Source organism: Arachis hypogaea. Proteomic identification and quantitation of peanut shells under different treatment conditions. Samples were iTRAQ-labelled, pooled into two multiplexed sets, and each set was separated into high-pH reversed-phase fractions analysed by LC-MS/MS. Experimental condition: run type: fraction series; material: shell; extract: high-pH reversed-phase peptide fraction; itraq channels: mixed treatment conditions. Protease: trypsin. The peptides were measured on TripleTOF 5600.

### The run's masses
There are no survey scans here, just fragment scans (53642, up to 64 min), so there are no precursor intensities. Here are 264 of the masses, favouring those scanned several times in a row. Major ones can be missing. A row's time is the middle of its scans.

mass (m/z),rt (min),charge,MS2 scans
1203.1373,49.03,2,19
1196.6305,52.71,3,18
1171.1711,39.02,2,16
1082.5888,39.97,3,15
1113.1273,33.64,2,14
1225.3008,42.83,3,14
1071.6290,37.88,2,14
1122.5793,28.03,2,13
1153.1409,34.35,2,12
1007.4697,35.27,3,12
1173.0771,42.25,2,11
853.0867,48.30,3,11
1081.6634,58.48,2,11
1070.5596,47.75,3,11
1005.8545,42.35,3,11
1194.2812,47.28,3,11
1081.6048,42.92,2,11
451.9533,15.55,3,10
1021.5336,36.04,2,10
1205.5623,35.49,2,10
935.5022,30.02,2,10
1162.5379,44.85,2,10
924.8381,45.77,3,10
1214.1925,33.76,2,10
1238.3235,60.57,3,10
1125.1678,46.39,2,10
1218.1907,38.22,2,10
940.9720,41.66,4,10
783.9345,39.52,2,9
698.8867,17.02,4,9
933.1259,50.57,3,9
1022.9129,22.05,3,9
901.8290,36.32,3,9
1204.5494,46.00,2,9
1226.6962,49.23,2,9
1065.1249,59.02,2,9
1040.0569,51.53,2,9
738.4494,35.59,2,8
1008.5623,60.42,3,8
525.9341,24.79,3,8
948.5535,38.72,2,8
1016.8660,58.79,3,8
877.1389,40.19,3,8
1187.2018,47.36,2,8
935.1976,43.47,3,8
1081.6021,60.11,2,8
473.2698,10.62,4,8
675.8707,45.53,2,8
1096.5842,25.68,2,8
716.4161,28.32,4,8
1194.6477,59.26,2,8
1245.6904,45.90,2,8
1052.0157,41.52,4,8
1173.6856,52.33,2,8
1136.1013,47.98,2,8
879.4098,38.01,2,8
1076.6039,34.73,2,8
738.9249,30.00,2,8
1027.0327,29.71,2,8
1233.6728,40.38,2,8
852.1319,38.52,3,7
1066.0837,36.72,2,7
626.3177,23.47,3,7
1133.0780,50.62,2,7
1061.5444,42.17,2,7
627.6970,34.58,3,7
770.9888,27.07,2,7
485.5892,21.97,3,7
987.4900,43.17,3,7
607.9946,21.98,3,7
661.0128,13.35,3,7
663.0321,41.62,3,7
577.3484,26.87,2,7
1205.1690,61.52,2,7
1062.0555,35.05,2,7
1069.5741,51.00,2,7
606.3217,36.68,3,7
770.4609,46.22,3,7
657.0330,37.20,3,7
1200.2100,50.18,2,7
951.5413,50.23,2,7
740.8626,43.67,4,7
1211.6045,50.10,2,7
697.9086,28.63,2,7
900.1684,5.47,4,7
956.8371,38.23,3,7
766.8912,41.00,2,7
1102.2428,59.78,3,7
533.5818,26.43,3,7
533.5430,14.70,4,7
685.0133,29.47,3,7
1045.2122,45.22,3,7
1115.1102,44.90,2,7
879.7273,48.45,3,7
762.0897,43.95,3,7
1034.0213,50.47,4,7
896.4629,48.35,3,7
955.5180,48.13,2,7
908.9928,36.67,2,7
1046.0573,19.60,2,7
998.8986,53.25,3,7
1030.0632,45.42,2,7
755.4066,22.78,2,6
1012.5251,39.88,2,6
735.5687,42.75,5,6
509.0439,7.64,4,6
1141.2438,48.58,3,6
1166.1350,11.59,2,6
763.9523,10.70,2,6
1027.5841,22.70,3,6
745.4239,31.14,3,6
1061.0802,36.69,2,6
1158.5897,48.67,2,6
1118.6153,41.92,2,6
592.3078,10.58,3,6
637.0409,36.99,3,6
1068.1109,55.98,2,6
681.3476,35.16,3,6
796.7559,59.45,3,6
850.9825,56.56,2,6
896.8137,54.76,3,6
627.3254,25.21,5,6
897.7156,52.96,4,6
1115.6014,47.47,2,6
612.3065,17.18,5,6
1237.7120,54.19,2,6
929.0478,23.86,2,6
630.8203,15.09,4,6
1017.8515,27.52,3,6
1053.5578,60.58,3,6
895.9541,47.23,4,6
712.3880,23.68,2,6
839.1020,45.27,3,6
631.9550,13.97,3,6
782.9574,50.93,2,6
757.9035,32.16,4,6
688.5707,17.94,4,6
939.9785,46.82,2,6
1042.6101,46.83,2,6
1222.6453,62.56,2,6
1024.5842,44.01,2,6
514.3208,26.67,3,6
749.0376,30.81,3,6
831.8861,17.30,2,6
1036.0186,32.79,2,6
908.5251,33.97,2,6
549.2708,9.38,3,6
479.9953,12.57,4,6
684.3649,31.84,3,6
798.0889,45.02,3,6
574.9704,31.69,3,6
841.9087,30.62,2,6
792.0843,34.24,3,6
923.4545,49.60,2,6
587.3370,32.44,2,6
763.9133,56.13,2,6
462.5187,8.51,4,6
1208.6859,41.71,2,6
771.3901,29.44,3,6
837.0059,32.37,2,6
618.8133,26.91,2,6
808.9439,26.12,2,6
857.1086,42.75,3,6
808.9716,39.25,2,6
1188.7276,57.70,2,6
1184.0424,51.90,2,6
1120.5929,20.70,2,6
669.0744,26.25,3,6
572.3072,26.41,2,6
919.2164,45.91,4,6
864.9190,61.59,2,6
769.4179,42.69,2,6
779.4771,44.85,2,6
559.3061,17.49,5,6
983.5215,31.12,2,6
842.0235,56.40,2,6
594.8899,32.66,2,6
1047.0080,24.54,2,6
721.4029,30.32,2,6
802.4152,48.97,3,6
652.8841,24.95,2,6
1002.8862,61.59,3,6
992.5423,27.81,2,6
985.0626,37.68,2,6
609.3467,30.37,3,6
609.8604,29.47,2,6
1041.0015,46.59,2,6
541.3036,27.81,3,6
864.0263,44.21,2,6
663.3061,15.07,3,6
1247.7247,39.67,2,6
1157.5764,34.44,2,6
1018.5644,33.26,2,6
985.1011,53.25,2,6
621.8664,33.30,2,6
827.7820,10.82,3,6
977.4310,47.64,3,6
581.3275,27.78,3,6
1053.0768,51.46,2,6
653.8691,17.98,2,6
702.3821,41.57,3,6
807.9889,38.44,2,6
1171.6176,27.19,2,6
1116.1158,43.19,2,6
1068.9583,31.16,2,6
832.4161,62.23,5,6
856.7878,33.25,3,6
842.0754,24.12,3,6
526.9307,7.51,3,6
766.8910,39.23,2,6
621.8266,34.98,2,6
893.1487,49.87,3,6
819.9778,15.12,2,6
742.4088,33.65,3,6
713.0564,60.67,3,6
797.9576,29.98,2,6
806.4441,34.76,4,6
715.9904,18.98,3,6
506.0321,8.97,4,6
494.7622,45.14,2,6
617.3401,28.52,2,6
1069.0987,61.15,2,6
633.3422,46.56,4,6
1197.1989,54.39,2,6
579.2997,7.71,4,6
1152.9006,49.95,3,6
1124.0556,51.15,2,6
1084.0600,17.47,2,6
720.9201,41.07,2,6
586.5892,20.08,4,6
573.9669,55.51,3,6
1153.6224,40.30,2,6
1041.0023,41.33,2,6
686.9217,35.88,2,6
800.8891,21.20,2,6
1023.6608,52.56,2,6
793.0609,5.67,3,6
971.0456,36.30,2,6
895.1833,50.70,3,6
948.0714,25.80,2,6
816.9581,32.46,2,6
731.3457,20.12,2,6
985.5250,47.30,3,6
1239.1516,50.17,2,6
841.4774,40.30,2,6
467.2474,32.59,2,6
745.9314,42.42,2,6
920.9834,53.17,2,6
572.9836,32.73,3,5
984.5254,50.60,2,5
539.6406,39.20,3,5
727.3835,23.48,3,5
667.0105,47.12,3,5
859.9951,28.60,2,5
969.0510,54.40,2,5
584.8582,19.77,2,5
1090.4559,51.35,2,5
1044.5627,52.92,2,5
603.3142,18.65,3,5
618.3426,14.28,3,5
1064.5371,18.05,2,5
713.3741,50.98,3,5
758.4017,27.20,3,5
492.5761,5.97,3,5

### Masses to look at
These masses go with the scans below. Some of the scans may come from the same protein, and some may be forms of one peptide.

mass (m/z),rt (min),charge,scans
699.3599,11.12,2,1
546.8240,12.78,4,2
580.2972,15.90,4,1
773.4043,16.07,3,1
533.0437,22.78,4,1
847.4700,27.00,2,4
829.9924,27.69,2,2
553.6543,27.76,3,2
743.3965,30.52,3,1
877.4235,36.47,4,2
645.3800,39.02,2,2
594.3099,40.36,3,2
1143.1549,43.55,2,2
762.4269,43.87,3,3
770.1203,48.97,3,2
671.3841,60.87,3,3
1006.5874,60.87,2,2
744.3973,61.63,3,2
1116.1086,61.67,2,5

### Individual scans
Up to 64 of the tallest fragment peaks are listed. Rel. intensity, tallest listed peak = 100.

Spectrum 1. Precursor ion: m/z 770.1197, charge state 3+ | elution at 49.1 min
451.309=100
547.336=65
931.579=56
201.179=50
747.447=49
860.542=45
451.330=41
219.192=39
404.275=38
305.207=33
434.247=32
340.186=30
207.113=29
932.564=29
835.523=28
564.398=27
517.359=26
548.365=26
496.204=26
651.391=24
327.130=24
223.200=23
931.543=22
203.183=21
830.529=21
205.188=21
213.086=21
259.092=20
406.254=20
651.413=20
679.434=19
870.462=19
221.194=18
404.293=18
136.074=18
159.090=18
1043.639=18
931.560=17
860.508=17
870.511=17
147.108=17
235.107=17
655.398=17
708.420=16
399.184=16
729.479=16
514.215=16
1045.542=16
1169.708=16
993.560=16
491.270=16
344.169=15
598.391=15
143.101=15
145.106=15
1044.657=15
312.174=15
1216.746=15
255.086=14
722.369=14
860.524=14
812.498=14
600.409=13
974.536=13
Proposed peptide: (itraq8)-VLTELAIDGVASGVDIK(itraq8), probability 99%
Peak labels: 404.275: b1 | 451.309: y1 | 517.359: b2 | 564.398: y2 | 600.409: b3-H2O | 679.434: y3 | 747.447: b4 | 835.523: y5 | 860.542: b5 | 931.579: b6 | 1044.657: b7

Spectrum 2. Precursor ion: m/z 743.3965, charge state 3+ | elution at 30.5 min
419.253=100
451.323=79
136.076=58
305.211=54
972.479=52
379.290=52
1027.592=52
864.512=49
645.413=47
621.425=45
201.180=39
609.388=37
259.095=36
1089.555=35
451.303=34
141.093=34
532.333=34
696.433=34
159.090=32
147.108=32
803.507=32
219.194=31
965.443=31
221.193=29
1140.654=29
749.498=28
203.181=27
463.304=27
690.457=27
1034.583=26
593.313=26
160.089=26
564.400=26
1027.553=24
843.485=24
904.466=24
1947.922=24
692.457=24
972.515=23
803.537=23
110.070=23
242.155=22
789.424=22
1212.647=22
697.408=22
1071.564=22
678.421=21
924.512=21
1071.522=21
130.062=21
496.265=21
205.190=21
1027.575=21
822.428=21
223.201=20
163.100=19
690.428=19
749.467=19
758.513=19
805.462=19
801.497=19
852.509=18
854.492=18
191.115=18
Proposed peptide: (itraq8)-NPSWNSVLYNGAGK(itraq8)I, probability 90%
Peak labels: 136.076: Y immonium | 159.090: W immonium | 305.211: tag ion | 419.253: b1 | 564.400: y2 | 621.425: y3 | 692.457: y4 | 789.424: b4 | 972.479: b6-H2O | 1089.555: b7

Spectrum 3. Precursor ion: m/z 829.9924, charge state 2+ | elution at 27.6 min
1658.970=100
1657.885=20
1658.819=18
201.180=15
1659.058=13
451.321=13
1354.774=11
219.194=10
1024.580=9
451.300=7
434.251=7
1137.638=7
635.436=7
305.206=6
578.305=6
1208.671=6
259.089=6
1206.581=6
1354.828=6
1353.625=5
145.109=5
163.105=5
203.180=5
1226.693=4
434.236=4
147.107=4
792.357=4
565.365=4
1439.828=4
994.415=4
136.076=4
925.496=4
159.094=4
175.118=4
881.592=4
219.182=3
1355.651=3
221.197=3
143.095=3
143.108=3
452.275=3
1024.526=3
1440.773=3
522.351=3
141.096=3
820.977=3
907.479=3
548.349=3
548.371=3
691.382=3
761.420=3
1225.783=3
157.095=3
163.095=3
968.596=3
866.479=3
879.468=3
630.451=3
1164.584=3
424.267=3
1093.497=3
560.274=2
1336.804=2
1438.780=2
Proposed peptide: (itraq8)-EGSLSFVLAK(itraq8), probability 99%
Peak labels: 434.251: b1 | 451.321: y1 | 522.351: y2 | 578.305: b3 | 635.436: y3 | 691.382: b4 | 820.977: precursor-H2O^2 | 881.592: y5 | 907.479: b6-H2O | 925.496: b6 | 968.596: y6 | 1024.580: b7 | 1137.638: b8 | 1208.671: b9

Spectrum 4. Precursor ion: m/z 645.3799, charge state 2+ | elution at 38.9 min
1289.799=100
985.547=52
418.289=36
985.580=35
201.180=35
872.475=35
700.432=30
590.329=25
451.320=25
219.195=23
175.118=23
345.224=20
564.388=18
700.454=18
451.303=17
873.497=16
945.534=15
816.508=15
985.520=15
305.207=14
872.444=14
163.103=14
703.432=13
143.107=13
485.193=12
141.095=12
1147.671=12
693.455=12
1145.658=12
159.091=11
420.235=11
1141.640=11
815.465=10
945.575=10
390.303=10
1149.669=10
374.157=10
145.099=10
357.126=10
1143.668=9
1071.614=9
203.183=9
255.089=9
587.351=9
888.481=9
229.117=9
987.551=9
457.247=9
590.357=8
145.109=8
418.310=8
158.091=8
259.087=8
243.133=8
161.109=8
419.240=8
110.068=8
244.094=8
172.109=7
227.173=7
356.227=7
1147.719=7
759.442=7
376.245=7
Proposed peptide: (itraq8)-LGDLLEVAR, probability 99%
Peak labels: 158.091: y1-NH3 | 175.118: y1 | 345.224: y3 | 390.303: a1 | 418.289: b1 | 457.247: y4-NH3 | 587.351: y5 | 700.432: y6 | 703.432: b4 | 815.465: y7 | 816.508: b5 | 872.475: y8 | 945.575: b6

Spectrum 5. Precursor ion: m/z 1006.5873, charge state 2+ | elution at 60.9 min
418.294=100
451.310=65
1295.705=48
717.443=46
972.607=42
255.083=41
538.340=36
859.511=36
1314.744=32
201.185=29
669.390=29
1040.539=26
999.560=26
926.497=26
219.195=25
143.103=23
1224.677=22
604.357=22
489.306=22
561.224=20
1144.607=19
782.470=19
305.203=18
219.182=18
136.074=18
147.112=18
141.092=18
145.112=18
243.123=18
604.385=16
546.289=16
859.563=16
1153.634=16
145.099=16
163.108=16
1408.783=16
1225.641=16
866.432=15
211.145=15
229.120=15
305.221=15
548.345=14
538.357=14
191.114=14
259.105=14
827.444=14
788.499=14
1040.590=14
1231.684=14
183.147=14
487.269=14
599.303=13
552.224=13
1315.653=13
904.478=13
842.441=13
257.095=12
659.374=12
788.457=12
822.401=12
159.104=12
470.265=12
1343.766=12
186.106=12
Proposed peptide: (itraq8)-IWLAAIEELMSK(itraq8), probability 99%
Peak labels: 418.294: b1 | 451.310: y1 | 538.357: y2 | 604.385: b2 | 669.390: y3 | 717.443: b3 | 782.470: y4 | 788.499: b4 | 859.511: b5 | 972.607: b6 | 1040.539: y6 | 1153.634: y7 | 1224.677: y8 | 1295.705: y9 | 1343.766: b9 | 1408.783: y10

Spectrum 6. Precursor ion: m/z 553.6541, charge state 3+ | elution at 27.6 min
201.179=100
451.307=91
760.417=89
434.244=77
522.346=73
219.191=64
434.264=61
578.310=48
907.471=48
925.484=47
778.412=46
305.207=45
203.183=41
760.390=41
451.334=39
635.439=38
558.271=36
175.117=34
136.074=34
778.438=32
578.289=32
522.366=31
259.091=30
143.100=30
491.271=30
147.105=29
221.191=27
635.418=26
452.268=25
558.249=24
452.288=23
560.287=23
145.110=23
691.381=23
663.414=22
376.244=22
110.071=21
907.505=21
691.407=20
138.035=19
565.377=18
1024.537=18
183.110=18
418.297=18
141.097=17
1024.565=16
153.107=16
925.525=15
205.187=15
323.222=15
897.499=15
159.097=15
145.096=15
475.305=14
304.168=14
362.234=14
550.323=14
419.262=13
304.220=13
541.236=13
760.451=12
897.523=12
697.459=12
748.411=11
Same neutral mass as scan 3, at another charge and at about the same time. Shared peaks include that scan's b1, b3, b4, b6, b7, y2 and y3.
Proposed peptide: (itraq8)-EGSLSFVLAK(itraq8), probability 99%
Peak labels: 305.207: tag ion | 434.244: b1 | 451.307: y1 | 491.271: b2 | 522.346: y2 | 550.323: a3 | 560.287: b3-H2O | 578.310: b3 | 635.439: y3 | 691.381: b4 | 760.417: b5-H2O | 778.412: b5 | 907.471: b6-H2O | 925.484: b6 | 1024.565: b7

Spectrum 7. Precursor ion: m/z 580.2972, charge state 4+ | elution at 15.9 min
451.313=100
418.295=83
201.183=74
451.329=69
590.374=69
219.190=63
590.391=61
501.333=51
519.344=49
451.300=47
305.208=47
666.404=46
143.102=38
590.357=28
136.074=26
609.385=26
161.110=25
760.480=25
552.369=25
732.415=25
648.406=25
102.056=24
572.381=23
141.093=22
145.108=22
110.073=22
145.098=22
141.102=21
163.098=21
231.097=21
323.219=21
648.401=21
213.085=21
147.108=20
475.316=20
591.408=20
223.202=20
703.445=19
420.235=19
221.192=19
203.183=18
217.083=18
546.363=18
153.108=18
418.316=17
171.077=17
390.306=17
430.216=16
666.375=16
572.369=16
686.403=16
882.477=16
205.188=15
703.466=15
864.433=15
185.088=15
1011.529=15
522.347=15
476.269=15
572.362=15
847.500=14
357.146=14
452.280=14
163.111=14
Proposed peptide: (itraq8)-ITALGSTETEESEGGTK(itraq8), probability 99%
Peak labels: 390.306: a1 | 418.295: b1 | 451.313: y1 | 501.333: b2-H2O | 519.344: b2 | 552.369: y2 | 572.369: b3-H2O | 590.374: b3 | 609.385: y3 | 648.401: y4-H2O | 666.404: y4 | 703.466: b4 | 760.480: b5 | 882.477: y6 | 1011.529: y7

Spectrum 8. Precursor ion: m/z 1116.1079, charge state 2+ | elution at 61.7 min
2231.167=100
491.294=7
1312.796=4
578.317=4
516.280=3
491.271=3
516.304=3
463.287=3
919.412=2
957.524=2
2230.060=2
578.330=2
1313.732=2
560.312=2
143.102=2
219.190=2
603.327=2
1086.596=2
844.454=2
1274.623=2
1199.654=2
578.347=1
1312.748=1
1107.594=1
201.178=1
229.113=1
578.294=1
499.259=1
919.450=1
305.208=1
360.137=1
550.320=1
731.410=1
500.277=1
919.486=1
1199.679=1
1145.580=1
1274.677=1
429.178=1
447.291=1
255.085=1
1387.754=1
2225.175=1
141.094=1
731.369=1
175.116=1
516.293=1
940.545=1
Proposed peptide: (itraq8)-WSPEDILELLQSPPFR, probability 99%
Peak labels: 175.116: y1 | 491.294: b1 | 499.259: y4-NH3 | 516.293: y4 | 550.320: a2 | 560.312: b2-H2O | 578.330: b2 | 603.327: y5 | 731.369: y6 | 844.454: y7 | 919.450: b5 | 1086.596: y9 | 1107.594: precursor-NH3^2 | 1199.679: y10 | 1274.677: b8 | 1312.748: y11 | 1387.754: b9

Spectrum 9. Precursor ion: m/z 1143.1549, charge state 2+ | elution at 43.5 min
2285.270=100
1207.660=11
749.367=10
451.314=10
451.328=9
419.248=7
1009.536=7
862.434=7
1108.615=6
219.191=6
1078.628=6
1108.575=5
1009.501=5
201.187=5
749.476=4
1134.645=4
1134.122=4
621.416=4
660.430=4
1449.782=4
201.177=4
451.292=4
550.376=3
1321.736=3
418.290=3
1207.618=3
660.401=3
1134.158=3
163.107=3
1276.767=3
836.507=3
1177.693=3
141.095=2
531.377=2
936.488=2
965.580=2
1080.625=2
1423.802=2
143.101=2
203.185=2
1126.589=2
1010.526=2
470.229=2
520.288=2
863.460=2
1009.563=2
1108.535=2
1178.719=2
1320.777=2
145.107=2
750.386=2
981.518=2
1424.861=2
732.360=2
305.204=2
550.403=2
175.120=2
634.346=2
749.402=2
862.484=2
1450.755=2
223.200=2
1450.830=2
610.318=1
Proposed peptide: (itraq8)-NTNDIFVVLESGAAVK(itraq8), probability 99%
Peak labels: 419.248: b1 | 451.314: y1 | 550.376: y2 | 621.416: y3 | 634.346: b3 | 749.367: b4 | 749.476: y5 | 836.507: y6 | 862.434: b5 | 981.518: a6 | 1009.536: b6 | 1078.628: y8 | 1108.575: b7 | 1134.158: precursor-H2O^2 | 1134.645: precursor-NH3^2 | 1177.693: y9 | 1207.660: b8 | 1276.767: y10 | 1449.782: b10 | 2285.270: precursor

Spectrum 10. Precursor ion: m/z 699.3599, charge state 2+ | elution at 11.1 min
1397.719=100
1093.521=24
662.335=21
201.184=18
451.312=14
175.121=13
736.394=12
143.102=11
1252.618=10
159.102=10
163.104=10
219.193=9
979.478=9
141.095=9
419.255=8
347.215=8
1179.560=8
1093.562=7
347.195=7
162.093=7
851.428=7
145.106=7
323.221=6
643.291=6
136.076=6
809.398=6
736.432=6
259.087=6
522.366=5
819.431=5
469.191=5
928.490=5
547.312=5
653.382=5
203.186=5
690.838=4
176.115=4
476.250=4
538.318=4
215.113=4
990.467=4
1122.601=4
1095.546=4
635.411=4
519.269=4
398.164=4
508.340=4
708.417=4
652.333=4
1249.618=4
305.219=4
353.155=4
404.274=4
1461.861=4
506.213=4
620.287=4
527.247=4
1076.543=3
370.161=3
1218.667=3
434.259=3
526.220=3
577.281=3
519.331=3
Proposed peptide: (itraq8)-NQDFIEATR, probability 99%
Peak labels: 175.121: y1 | 419.255: b1 | 476.250: y4 | 547.312: b2 | 662.335: b3 | 736.394: y6 | 809.398: b4 | 851.428: y7 | 979.478: y8 | 1397.719: precursor

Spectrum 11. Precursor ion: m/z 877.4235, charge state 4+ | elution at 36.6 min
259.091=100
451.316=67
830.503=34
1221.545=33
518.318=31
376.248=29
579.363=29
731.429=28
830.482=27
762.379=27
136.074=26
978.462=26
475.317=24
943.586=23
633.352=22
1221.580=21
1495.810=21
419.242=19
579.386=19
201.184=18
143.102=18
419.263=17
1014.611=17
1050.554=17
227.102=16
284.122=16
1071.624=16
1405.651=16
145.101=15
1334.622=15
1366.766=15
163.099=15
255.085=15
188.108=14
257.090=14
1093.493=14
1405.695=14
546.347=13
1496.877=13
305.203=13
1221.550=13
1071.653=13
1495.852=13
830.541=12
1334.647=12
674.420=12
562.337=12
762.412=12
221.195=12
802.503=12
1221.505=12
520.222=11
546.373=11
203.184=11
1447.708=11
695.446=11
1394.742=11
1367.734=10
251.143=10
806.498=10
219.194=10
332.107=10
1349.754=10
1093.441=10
Proposed peptide: (itraq8)-NVN(deam)ESEDQLAYEGPEFTDLDENLQK(itraq8), probability 85%; (itraq8)-N(deam)VNESEDQLAYEGPEFTDLDENLQK(itraq8), probability 10%
Localization is not certain.
Peak labels under the best match: 136.074: Y immonium | 284.122: int EGP | 332.107: int N(deam)ES | 419.263: b1 | 451.316: y1 | 518.318: b2 | 579.386: y2 | 633.352: b3 | 762.379: b4 | 806.498: y4 | 978.462: b6 | 1050.554: y6 | 1093.493: b7 | 1221.550: b8 | 1334.647: b9 | 1405.695: b10

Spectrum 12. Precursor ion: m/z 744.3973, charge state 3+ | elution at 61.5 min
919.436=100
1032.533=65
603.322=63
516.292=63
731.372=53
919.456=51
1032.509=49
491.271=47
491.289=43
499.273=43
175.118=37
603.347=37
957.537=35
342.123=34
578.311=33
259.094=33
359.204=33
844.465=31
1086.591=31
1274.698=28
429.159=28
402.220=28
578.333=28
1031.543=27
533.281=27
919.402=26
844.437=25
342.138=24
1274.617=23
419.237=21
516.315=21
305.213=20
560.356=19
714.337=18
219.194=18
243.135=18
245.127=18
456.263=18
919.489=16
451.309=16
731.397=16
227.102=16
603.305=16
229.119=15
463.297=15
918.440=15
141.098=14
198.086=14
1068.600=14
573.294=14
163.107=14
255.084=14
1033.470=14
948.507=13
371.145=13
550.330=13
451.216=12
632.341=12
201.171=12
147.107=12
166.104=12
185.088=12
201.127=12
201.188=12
Same neutral mass as scan 8, at another charge and at about the same time. Shared peaks include scan 8's b1, b5, y1, y4, y5, y6, y7 and y9.
Proposed peptide: (itraq8)-WSPEDILELLQSPPFR, probability 99%
Peak labels: 175.118: y1 | 227.102: int PE | 229.119: int DI | 243.135: int LE | 245.127: int PF | 305.213: tag ion | 419.237: y3 | 429.159: int SPED | 463.297: a1 | 491.289: b1 | 516.292: y4 | 550.330: a2 | 603.322: y5 | 731.372: y6 | 844.465: y7 | 919.436: b5 | 957.537: y8 | 1032.533: b6 | 1086.591: y9

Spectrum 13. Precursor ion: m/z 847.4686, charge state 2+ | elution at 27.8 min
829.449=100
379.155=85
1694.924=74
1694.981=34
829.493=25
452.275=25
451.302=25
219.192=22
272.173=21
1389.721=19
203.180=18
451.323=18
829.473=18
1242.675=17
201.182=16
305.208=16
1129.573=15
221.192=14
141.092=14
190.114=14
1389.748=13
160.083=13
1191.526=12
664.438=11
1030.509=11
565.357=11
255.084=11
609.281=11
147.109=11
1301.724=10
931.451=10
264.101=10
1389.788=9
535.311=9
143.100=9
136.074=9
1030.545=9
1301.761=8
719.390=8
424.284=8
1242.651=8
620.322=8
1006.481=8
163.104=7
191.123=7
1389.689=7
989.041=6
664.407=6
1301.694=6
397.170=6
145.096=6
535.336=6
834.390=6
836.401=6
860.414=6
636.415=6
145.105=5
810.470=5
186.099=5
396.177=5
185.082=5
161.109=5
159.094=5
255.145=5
Proposed peptide: (itraq8)-FLVVATGETAEPR, probability 90%
Peak labels: 255.145: y2-NH3 | 272.173: y2 | 424.284: a1 | 452.275: b1 | 565.357: b2 | 664.438: b3 | 860.414: y8 | 931.451: y9 | 1030.509: y10 | 1129.573: y11 | 1242.675: y12

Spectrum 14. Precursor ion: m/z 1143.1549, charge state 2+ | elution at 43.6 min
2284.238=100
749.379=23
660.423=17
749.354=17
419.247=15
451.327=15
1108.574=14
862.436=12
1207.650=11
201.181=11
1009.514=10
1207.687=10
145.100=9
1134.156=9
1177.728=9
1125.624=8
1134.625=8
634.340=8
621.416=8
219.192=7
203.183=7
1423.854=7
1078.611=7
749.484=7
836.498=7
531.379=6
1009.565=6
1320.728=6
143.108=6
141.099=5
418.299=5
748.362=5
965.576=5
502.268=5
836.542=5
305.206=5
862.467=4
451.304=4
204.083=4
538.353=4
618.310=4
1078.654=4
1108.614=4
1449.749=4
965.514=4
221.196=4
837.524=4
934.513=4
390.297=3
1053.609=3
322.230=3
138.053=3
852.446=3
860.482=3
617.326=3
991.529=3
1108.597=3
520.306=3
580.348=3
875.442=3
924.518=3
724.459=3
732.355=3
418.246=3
Same precursor as scan 9 and at about the same time. The peaks in common include scan 9's b3, b4, b6, b7, b8, y3, y5 and y6.
Proposed peptide: (itraq8)-NTNDIFVVLESGAAVK(itraq8), probability 99%
Peak labels: 451.327: y1 | 520.306: b2 | 580.348: y9-H2O^2 | 617.326: b3-NH3 | 621.416: y3 | 634.340: b3 | 732.355: b4-NH3 | 749.379: b4 | 749.484: y5 | 836.498: y6 | 862.467: b5 | 965.576: y7 | 991.529: b6-H2O | 1009.514: b6 | 1078.654: y8 | 1108.597: b7 | 1134.156: precursor-H2O^2 | 1134.625: precursor-NH3^2 | 1177.728: y9 | 1207.650: b8 | 1320.728: b9 | 1423.854: y11

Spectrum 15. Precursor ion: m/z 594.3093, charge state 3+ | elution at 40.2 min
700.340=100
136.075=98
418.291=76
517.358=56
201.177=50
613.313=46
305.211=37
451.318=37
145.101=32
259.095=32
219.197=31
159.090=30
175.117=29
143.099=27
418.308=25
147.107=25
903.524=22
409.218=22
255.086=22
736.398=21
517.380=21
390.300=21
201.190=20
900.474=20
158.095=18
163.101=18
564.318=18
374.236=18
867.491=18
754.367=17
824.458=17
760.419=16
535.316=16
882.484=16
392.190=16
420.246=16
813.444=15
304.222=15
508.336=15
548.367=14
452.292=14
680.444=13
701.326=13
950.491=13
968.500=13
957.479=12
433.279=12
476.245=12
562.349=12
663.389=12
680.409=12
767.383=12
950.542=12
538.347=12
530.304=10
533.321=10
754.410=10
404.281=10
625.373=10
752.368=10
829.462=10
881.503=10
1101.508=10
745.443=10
Proposed peptide: (itraq8)-IVYGSGSISGFFSR, probability 99%
Peak labels: 136.075: Y immonium | 158.095: y1-NH3 | 175.117: y1 | 305.211: tag ion | 390.300: a1 | 392.190: y3-NH3 | 409.218: y3 | 418.291: b1 | 517.358: b2 | 613.313: y5 | 700.340: y6 | 881.503: b6 | 900.474: y8 | 950.542: b7-H2O | 957.479: y9

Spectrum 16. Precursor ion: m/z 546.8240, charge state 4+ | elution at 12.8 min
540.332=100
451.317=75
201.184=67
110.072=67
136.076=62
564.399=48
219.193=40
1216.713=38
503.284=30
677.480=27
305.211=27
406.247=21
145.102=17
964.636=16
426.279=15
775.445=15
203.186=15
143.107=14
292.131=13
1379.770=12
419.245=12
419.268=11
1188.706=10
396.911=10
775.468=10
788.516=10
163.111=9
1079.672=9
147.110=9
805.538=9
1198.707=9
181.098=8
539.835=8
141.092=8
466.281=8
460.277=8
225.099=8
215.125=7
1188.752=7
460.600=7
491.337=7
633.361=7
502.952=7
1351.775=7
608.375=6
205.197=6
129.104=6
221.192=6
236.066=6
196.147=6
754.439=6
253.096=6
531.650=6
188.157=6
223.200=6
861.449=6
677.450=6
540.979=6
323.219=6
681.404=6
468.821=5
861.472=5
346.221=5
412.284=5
Proposed peptide: (itraq8)-NK(itraq8)LDHYQILK(itraq8), probability 99%
Peak labels: 110.072: H immonium | 136.076: Y immonium | 305.211: tag ion | 406.247: b5^3 | 419.245: b1 | 426.279: b2^2 | 451.317: y1 | 460.600: b6^3 | 503.284: b7^3 | 540.332: b4^2 | 540.979: b8^3 | 564.399: y2 | 677.480: y3 | 788.516: y4-NH3 | 805.538: y4 | 964.636: b3 | 1079.672: b4 | 1198.707: b5-H2O | 1216.713: b5 | 1379.770: b6

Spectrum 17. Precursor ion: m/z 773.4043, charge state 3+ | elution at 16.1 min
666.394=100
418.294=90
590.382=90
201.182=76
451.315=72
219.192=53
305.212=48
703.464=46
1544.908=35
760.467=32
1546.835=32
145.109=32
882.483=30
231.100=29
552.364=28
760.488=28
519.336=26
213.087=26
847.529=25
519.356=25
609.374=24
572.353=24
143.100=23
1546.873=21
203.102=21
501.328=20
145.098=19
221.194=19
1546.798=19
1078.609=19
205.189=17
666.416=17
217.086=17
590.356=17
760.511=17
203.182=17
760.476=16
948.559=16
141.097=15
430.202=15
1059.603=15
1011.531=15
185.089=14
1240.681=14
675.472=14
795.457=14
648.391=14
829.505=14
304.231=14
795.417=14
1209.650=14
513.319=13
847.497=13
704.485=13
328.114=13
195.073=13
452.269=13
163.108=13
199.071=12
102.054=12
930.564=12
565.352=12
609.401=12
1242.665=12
The same neutral mass as scan 7, at another charge and at about the same time. Recurring here: that scan's b3, b4, b5, y1, y2, y4, y6 and y7.
Proposed peptide: (itraq8)-ITALGSTETEESEGGTK(itraq8), probability 99%
Peak labels: 102.054: E immonium | 305.212: tag ion | 418.294: b1 | 451.315: y1 | 501.328: b2-H2O | 519.336: b2 | 552.364: y2 | 590.382: b3 | 648.391: y4-H2O | 666.416: y4 | 675.472: a4 | 703.464: b4 | 760.488: b5 | 795.457: y5 | 829.505: b6-H2O | 847.529: b6 | 882.483: y6 | 930.564: b7-H2O | 948.559: b7 | 1011.531: y7 | 1059.603: b8-H2O

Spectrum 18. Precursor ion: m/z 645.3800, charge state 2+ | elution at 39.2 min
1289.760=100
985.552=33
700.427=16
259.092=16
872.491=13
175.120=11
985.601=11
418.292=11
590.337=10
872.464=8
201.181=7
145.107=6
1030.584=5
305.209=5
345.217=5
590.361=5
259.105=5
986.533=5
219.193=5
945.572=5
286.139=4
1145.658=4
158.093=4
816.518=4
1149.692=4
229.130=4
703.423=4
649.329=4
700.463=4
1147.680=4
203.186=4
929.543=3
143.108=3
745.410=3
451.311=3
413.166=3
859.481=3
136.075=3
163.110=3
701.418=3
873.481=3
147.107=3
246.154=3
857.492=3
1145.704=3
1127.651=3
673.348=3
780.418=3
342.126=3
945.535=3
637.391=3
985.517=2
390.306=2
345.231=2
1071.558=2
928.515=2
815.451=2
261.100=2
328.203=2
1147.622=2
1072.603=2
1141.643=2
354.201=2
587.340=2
Same precursor as scan 4 and at about the same time. Shared peaks include scan 4's b5, b6, y1, y3, y5, y6, y7 and y8.
Proposed peptide: (itraq8)-LGDLLEVAR, probability 99%
Peak labels: 158.093: y1-NH3 | 175.120: y1 | 229.130: y2-NH3 | 246.154: y2 | 286.139: int GDL | 305.209: tag ion | 328.203: y3-NH3 | 345.217: y3 | 390.306: a1 | 418.292: b1 | 587.340: y5 | 590.337: b3 | 700.427: y6 | 703.423: b4 | 815.451: y7 | 816.518: b5 | 872.491: y8 | 945.572: b6 | 1289.760: precursor

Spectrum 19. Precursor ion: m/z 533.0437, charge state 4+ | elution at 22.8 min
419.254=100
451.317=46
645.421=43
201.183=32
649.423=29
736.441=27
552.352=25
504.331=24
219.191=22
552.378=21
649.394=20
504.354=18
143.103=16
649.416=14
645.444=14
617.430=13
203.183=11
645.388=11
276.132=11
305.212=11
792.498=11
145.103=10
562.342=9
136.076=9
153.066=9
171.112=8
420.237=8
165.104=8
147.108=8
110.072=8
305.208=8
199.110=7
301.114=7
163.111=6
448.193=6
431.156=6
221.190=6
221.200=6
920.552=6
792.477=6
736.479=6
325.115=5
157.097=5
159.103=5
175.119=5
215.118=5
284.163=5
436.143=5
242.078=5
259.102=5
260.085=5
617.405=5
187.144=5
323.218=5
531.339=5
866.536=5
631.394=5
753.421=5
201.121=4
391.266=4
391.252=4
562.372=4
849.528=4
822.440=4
Proposed peptide: (itraq8)-NLIFQGDSTISPTK(itraq8), probability 99%
Peak labels: 242.078: int GDS-H2O | 260.085: int GDS | 301.114: int QGD | 305.212: tag ion | 391.266: a1 | 419.254: b1 | 451.317: y1 | 617.430: a3 | 645.421: b3 | 649.416: y3 | 736.441: y4 | 792.498: b4 | 849.528: y5 | 920.552: b5

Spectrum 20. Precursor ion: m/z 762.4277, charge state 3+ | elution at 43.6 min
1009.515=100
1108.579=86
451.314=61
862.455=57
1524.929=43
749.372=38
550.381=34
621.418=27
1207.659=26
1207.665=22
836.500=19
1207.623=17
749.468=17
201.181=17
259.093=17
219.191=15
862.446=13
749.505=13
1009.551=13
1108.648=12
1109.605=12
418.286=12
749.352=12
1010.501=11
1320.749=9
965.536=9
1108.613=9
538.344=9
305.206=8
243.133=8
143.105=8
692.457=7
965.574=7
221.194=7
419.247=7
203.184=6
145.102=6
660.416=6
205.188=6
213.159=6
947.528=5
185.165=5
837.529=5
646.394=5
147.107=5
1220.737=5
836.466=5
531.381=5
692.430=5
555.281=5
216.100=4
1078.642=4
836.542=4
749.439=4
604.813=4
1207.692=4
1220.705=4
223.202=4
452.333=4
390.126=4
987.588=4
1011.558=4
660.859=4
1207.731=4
The same neutral mass as scan 9, at another charge and at about the same time. Recurring here: scan 9's b7, b8, y1, y2, y3, y5, y6 and y8.
Proposed peptide: (itraq8)-NTNDIFVVLESGAAVK(itraq8), probability 99%
Peak labels: 185.165: int VL-CO | 213.159: int VL | 243.133: int LE | 419.247: b1 | 451.314: y1 | 550.381: y2 | 621.418: y3 | 692.457: y4 | 749.372: b4 | 749.468: y5 | 836.500: y6 | 862.455: b5 | 947.528: y7-H2O | 965.574: y7 | 1009.515: b6 | 1078.642: y8 | 1108.579: b7 | 1207.665: b8 | 1320.749: b9

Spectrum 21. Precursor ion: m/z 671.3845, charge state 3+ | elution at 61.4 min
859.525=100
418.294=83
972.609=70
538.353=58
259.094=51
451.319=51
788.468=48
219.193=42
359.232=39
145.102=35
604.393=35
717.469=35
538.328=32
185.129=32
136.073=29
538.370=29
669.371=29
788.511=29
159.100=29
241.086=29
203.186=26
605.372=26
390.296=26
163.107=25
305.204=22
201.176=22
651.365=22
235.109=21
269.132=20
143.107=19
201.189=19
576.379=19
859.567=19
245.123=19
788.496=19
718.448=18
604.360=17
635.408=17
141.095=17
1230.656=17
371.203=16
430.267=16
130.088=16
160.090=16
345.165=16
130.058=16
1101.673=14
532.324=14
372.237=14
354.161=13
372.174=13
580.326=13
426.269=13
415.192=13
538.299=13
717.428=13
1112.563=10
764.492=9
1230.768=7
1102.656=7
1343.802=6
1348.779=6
Same neutral mass as scan 5, at another charge. Shared peaks include scan 5's b1, b4, b5, b6, y1 and y2.
Proposed peptide: (itraq8)-IWLAAIEELMSK(itraq8), probability 99%
Peak labels: 390.296: a1 | 418.294: b1 | 451.319: y1 | 538.353: y2 | 576.379: a2 | 717.469: b3 | 788.496: b4 | 859.525: b5 | 972.609: b6 | 1101.673: b7 | 1343.802: b9

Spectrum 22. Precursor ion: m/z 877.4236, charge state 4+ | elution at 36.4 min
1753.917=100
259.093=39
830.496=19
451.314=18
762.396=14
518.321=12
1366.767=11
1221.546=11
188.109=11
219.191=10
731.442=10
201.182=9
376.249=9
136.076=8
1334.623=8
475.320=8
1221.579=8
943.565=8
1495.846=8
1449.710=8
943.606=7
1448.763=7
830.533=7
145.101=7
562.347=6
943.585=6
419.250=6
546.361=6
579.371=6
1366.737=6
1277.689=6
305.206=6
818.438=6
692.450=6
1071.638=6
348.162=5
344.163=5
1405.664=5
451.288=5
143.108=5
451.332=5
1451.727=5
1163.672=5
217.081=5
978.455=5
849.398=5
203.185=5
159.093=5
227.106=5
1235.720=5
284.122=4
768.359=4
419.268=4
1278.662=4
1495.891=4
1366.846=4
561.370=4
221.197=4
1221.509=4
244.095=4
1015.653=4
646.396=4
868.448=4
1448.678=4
Same precursor as scan 11 and at about the same time. The peaks in common include that scan's b2, b4, b6, b8, b9, b10, y1 and y2.
Proposed peptide: (itraq8)-NVN(deam)ESEDQLAYEGPEFTDLDENLQK(itraq8), probability 95%
Peak labels: 136.076: Y immonium | 284.122: int EGP | 419.250: b1 | 451.314: y1 | 518.321: b2 | 562.347: y2-NH3 | 579.371: y2 | 692.450: y3 | 762.396: b4 | 868.448: y12-NH3^2 | 978.455: b6 | 1163.672: y7 | 1221.546: b8 | 1278.662: y8 | 1334.623: b9 | 1405.664: b10

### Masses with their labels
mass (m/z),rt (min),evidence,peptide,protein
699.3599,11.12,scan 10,(itraq8)-NQDFIEATR,Aspartic proteinase (A0A444XJA2)
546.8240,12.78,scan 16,(itraq8)-NK(itraq8)LDHYQILK(itraq8),"50S ribosomal protein L23, chloroplastic (A0A445BVL1)"
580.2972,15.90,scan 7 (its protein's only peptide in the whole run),(itraq8)-ITALGSTETEESEGGTK(itraq8),Protein HHL1 (A0A445B9J3) (rests on one peptide)
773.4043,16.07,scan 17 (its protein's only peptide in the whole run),(itraq8)-ITALGSTETEESEGGTK(itraq8),Protein HHL1 (A0A445B9J3) (rests on one peptide)
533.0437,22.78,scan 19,(itraq8)-NLIFQGDSTISPTK(itraq8),Legume lectin domain-containing protein (A0A444XSK8)
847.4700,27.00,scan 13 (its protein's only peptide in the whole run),(itraq8)-FLVVATGETAEPR,Flavin-containing monooxygenase (A0A444YI16) (rests on one peptide)
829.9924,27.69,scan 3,(itraq8)-EGSLSFVLAK(itraq8),Aspartic proteinase (A0A444XJA2)
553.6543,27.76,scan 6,(itraq8)-EGSLSFVLAK(itraq8),Aspartic proteinase (A0A444XJA2)
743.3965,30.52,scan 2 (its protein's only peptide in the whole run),(itraq8)-NPSWNSVLYNGAGK(itraq8)I,N-acetyltransferase domain-containing protein (A0A445BSY9) (rests on one peptide)
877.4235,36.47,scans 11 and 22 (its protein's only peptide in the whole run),(itraq8)-NVN(deam)ESEDQLAYEGPEFTDLDENLQK(itraq8),Mitochondrial glycoprotein (A0A445DGA7) (rests on one peptide)
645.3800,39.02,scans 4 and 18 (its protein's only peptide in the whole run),(itraq8)-LGDLLEVAR,NADP-dependent oxidoreductase domain-containing protein (A0A445EC33) (rests on one peptide)
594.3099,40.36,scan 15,(itraq8)-IVYGSGSISGFFSR,Aspartic proteinase (A0A444XJA2)
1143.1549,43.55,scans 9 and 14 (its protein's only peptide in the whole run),(itraq8)-NTNDIFVVLESGAAVK(itraq8),Isomerase (A0A444YGX7) (rests on one peptide)
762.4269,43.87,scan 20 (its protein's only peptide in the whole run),(itraq8)-NTNDIFVVLESGAAVK(itraq8),Isomerase (A0A444YGX7) (rests on one peptide)
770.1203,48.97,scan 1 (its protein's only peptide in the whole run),(itraq8)-VLTELAIDGVASGVDIK(itraq8),FAD dependent oxidoreductase domain-containing protein (A0A444XYK1) (rests on one peptide)
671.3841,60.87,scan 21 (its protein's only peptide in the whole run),(itraq8)-IWLAAIEELMSK(itraq8),Pectin acetylesterase (A0A445CMZ4) (rests on one peptide)
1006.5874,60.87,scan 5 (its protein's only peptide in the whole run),(itraq8)-IWLAAIEELMSK(itraq8),Pectin acetylesterase (A0A445CMZ4) (rests on one peptide)
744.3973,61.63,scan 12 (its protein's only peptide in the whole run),(itraq8)-WSPEDILELLQSPPFR,Pru domain-containing protein (A0A444ZZT1) (rests on one peptide)
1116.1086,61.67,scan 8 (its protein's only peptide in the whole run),(itraq8)-WSPEDILELLQSPPFR,Pru domain-containing protein (A0A444ZZT1) (rests on one peptide)

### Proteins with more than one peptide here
- Scans 3, 6, 10 and 15: 3 peptides of Aspartic proteinase (Ahy_B09g096232, A0A444XJA2). These scans cover residues 146-159 and 171-189 of its 528 residues.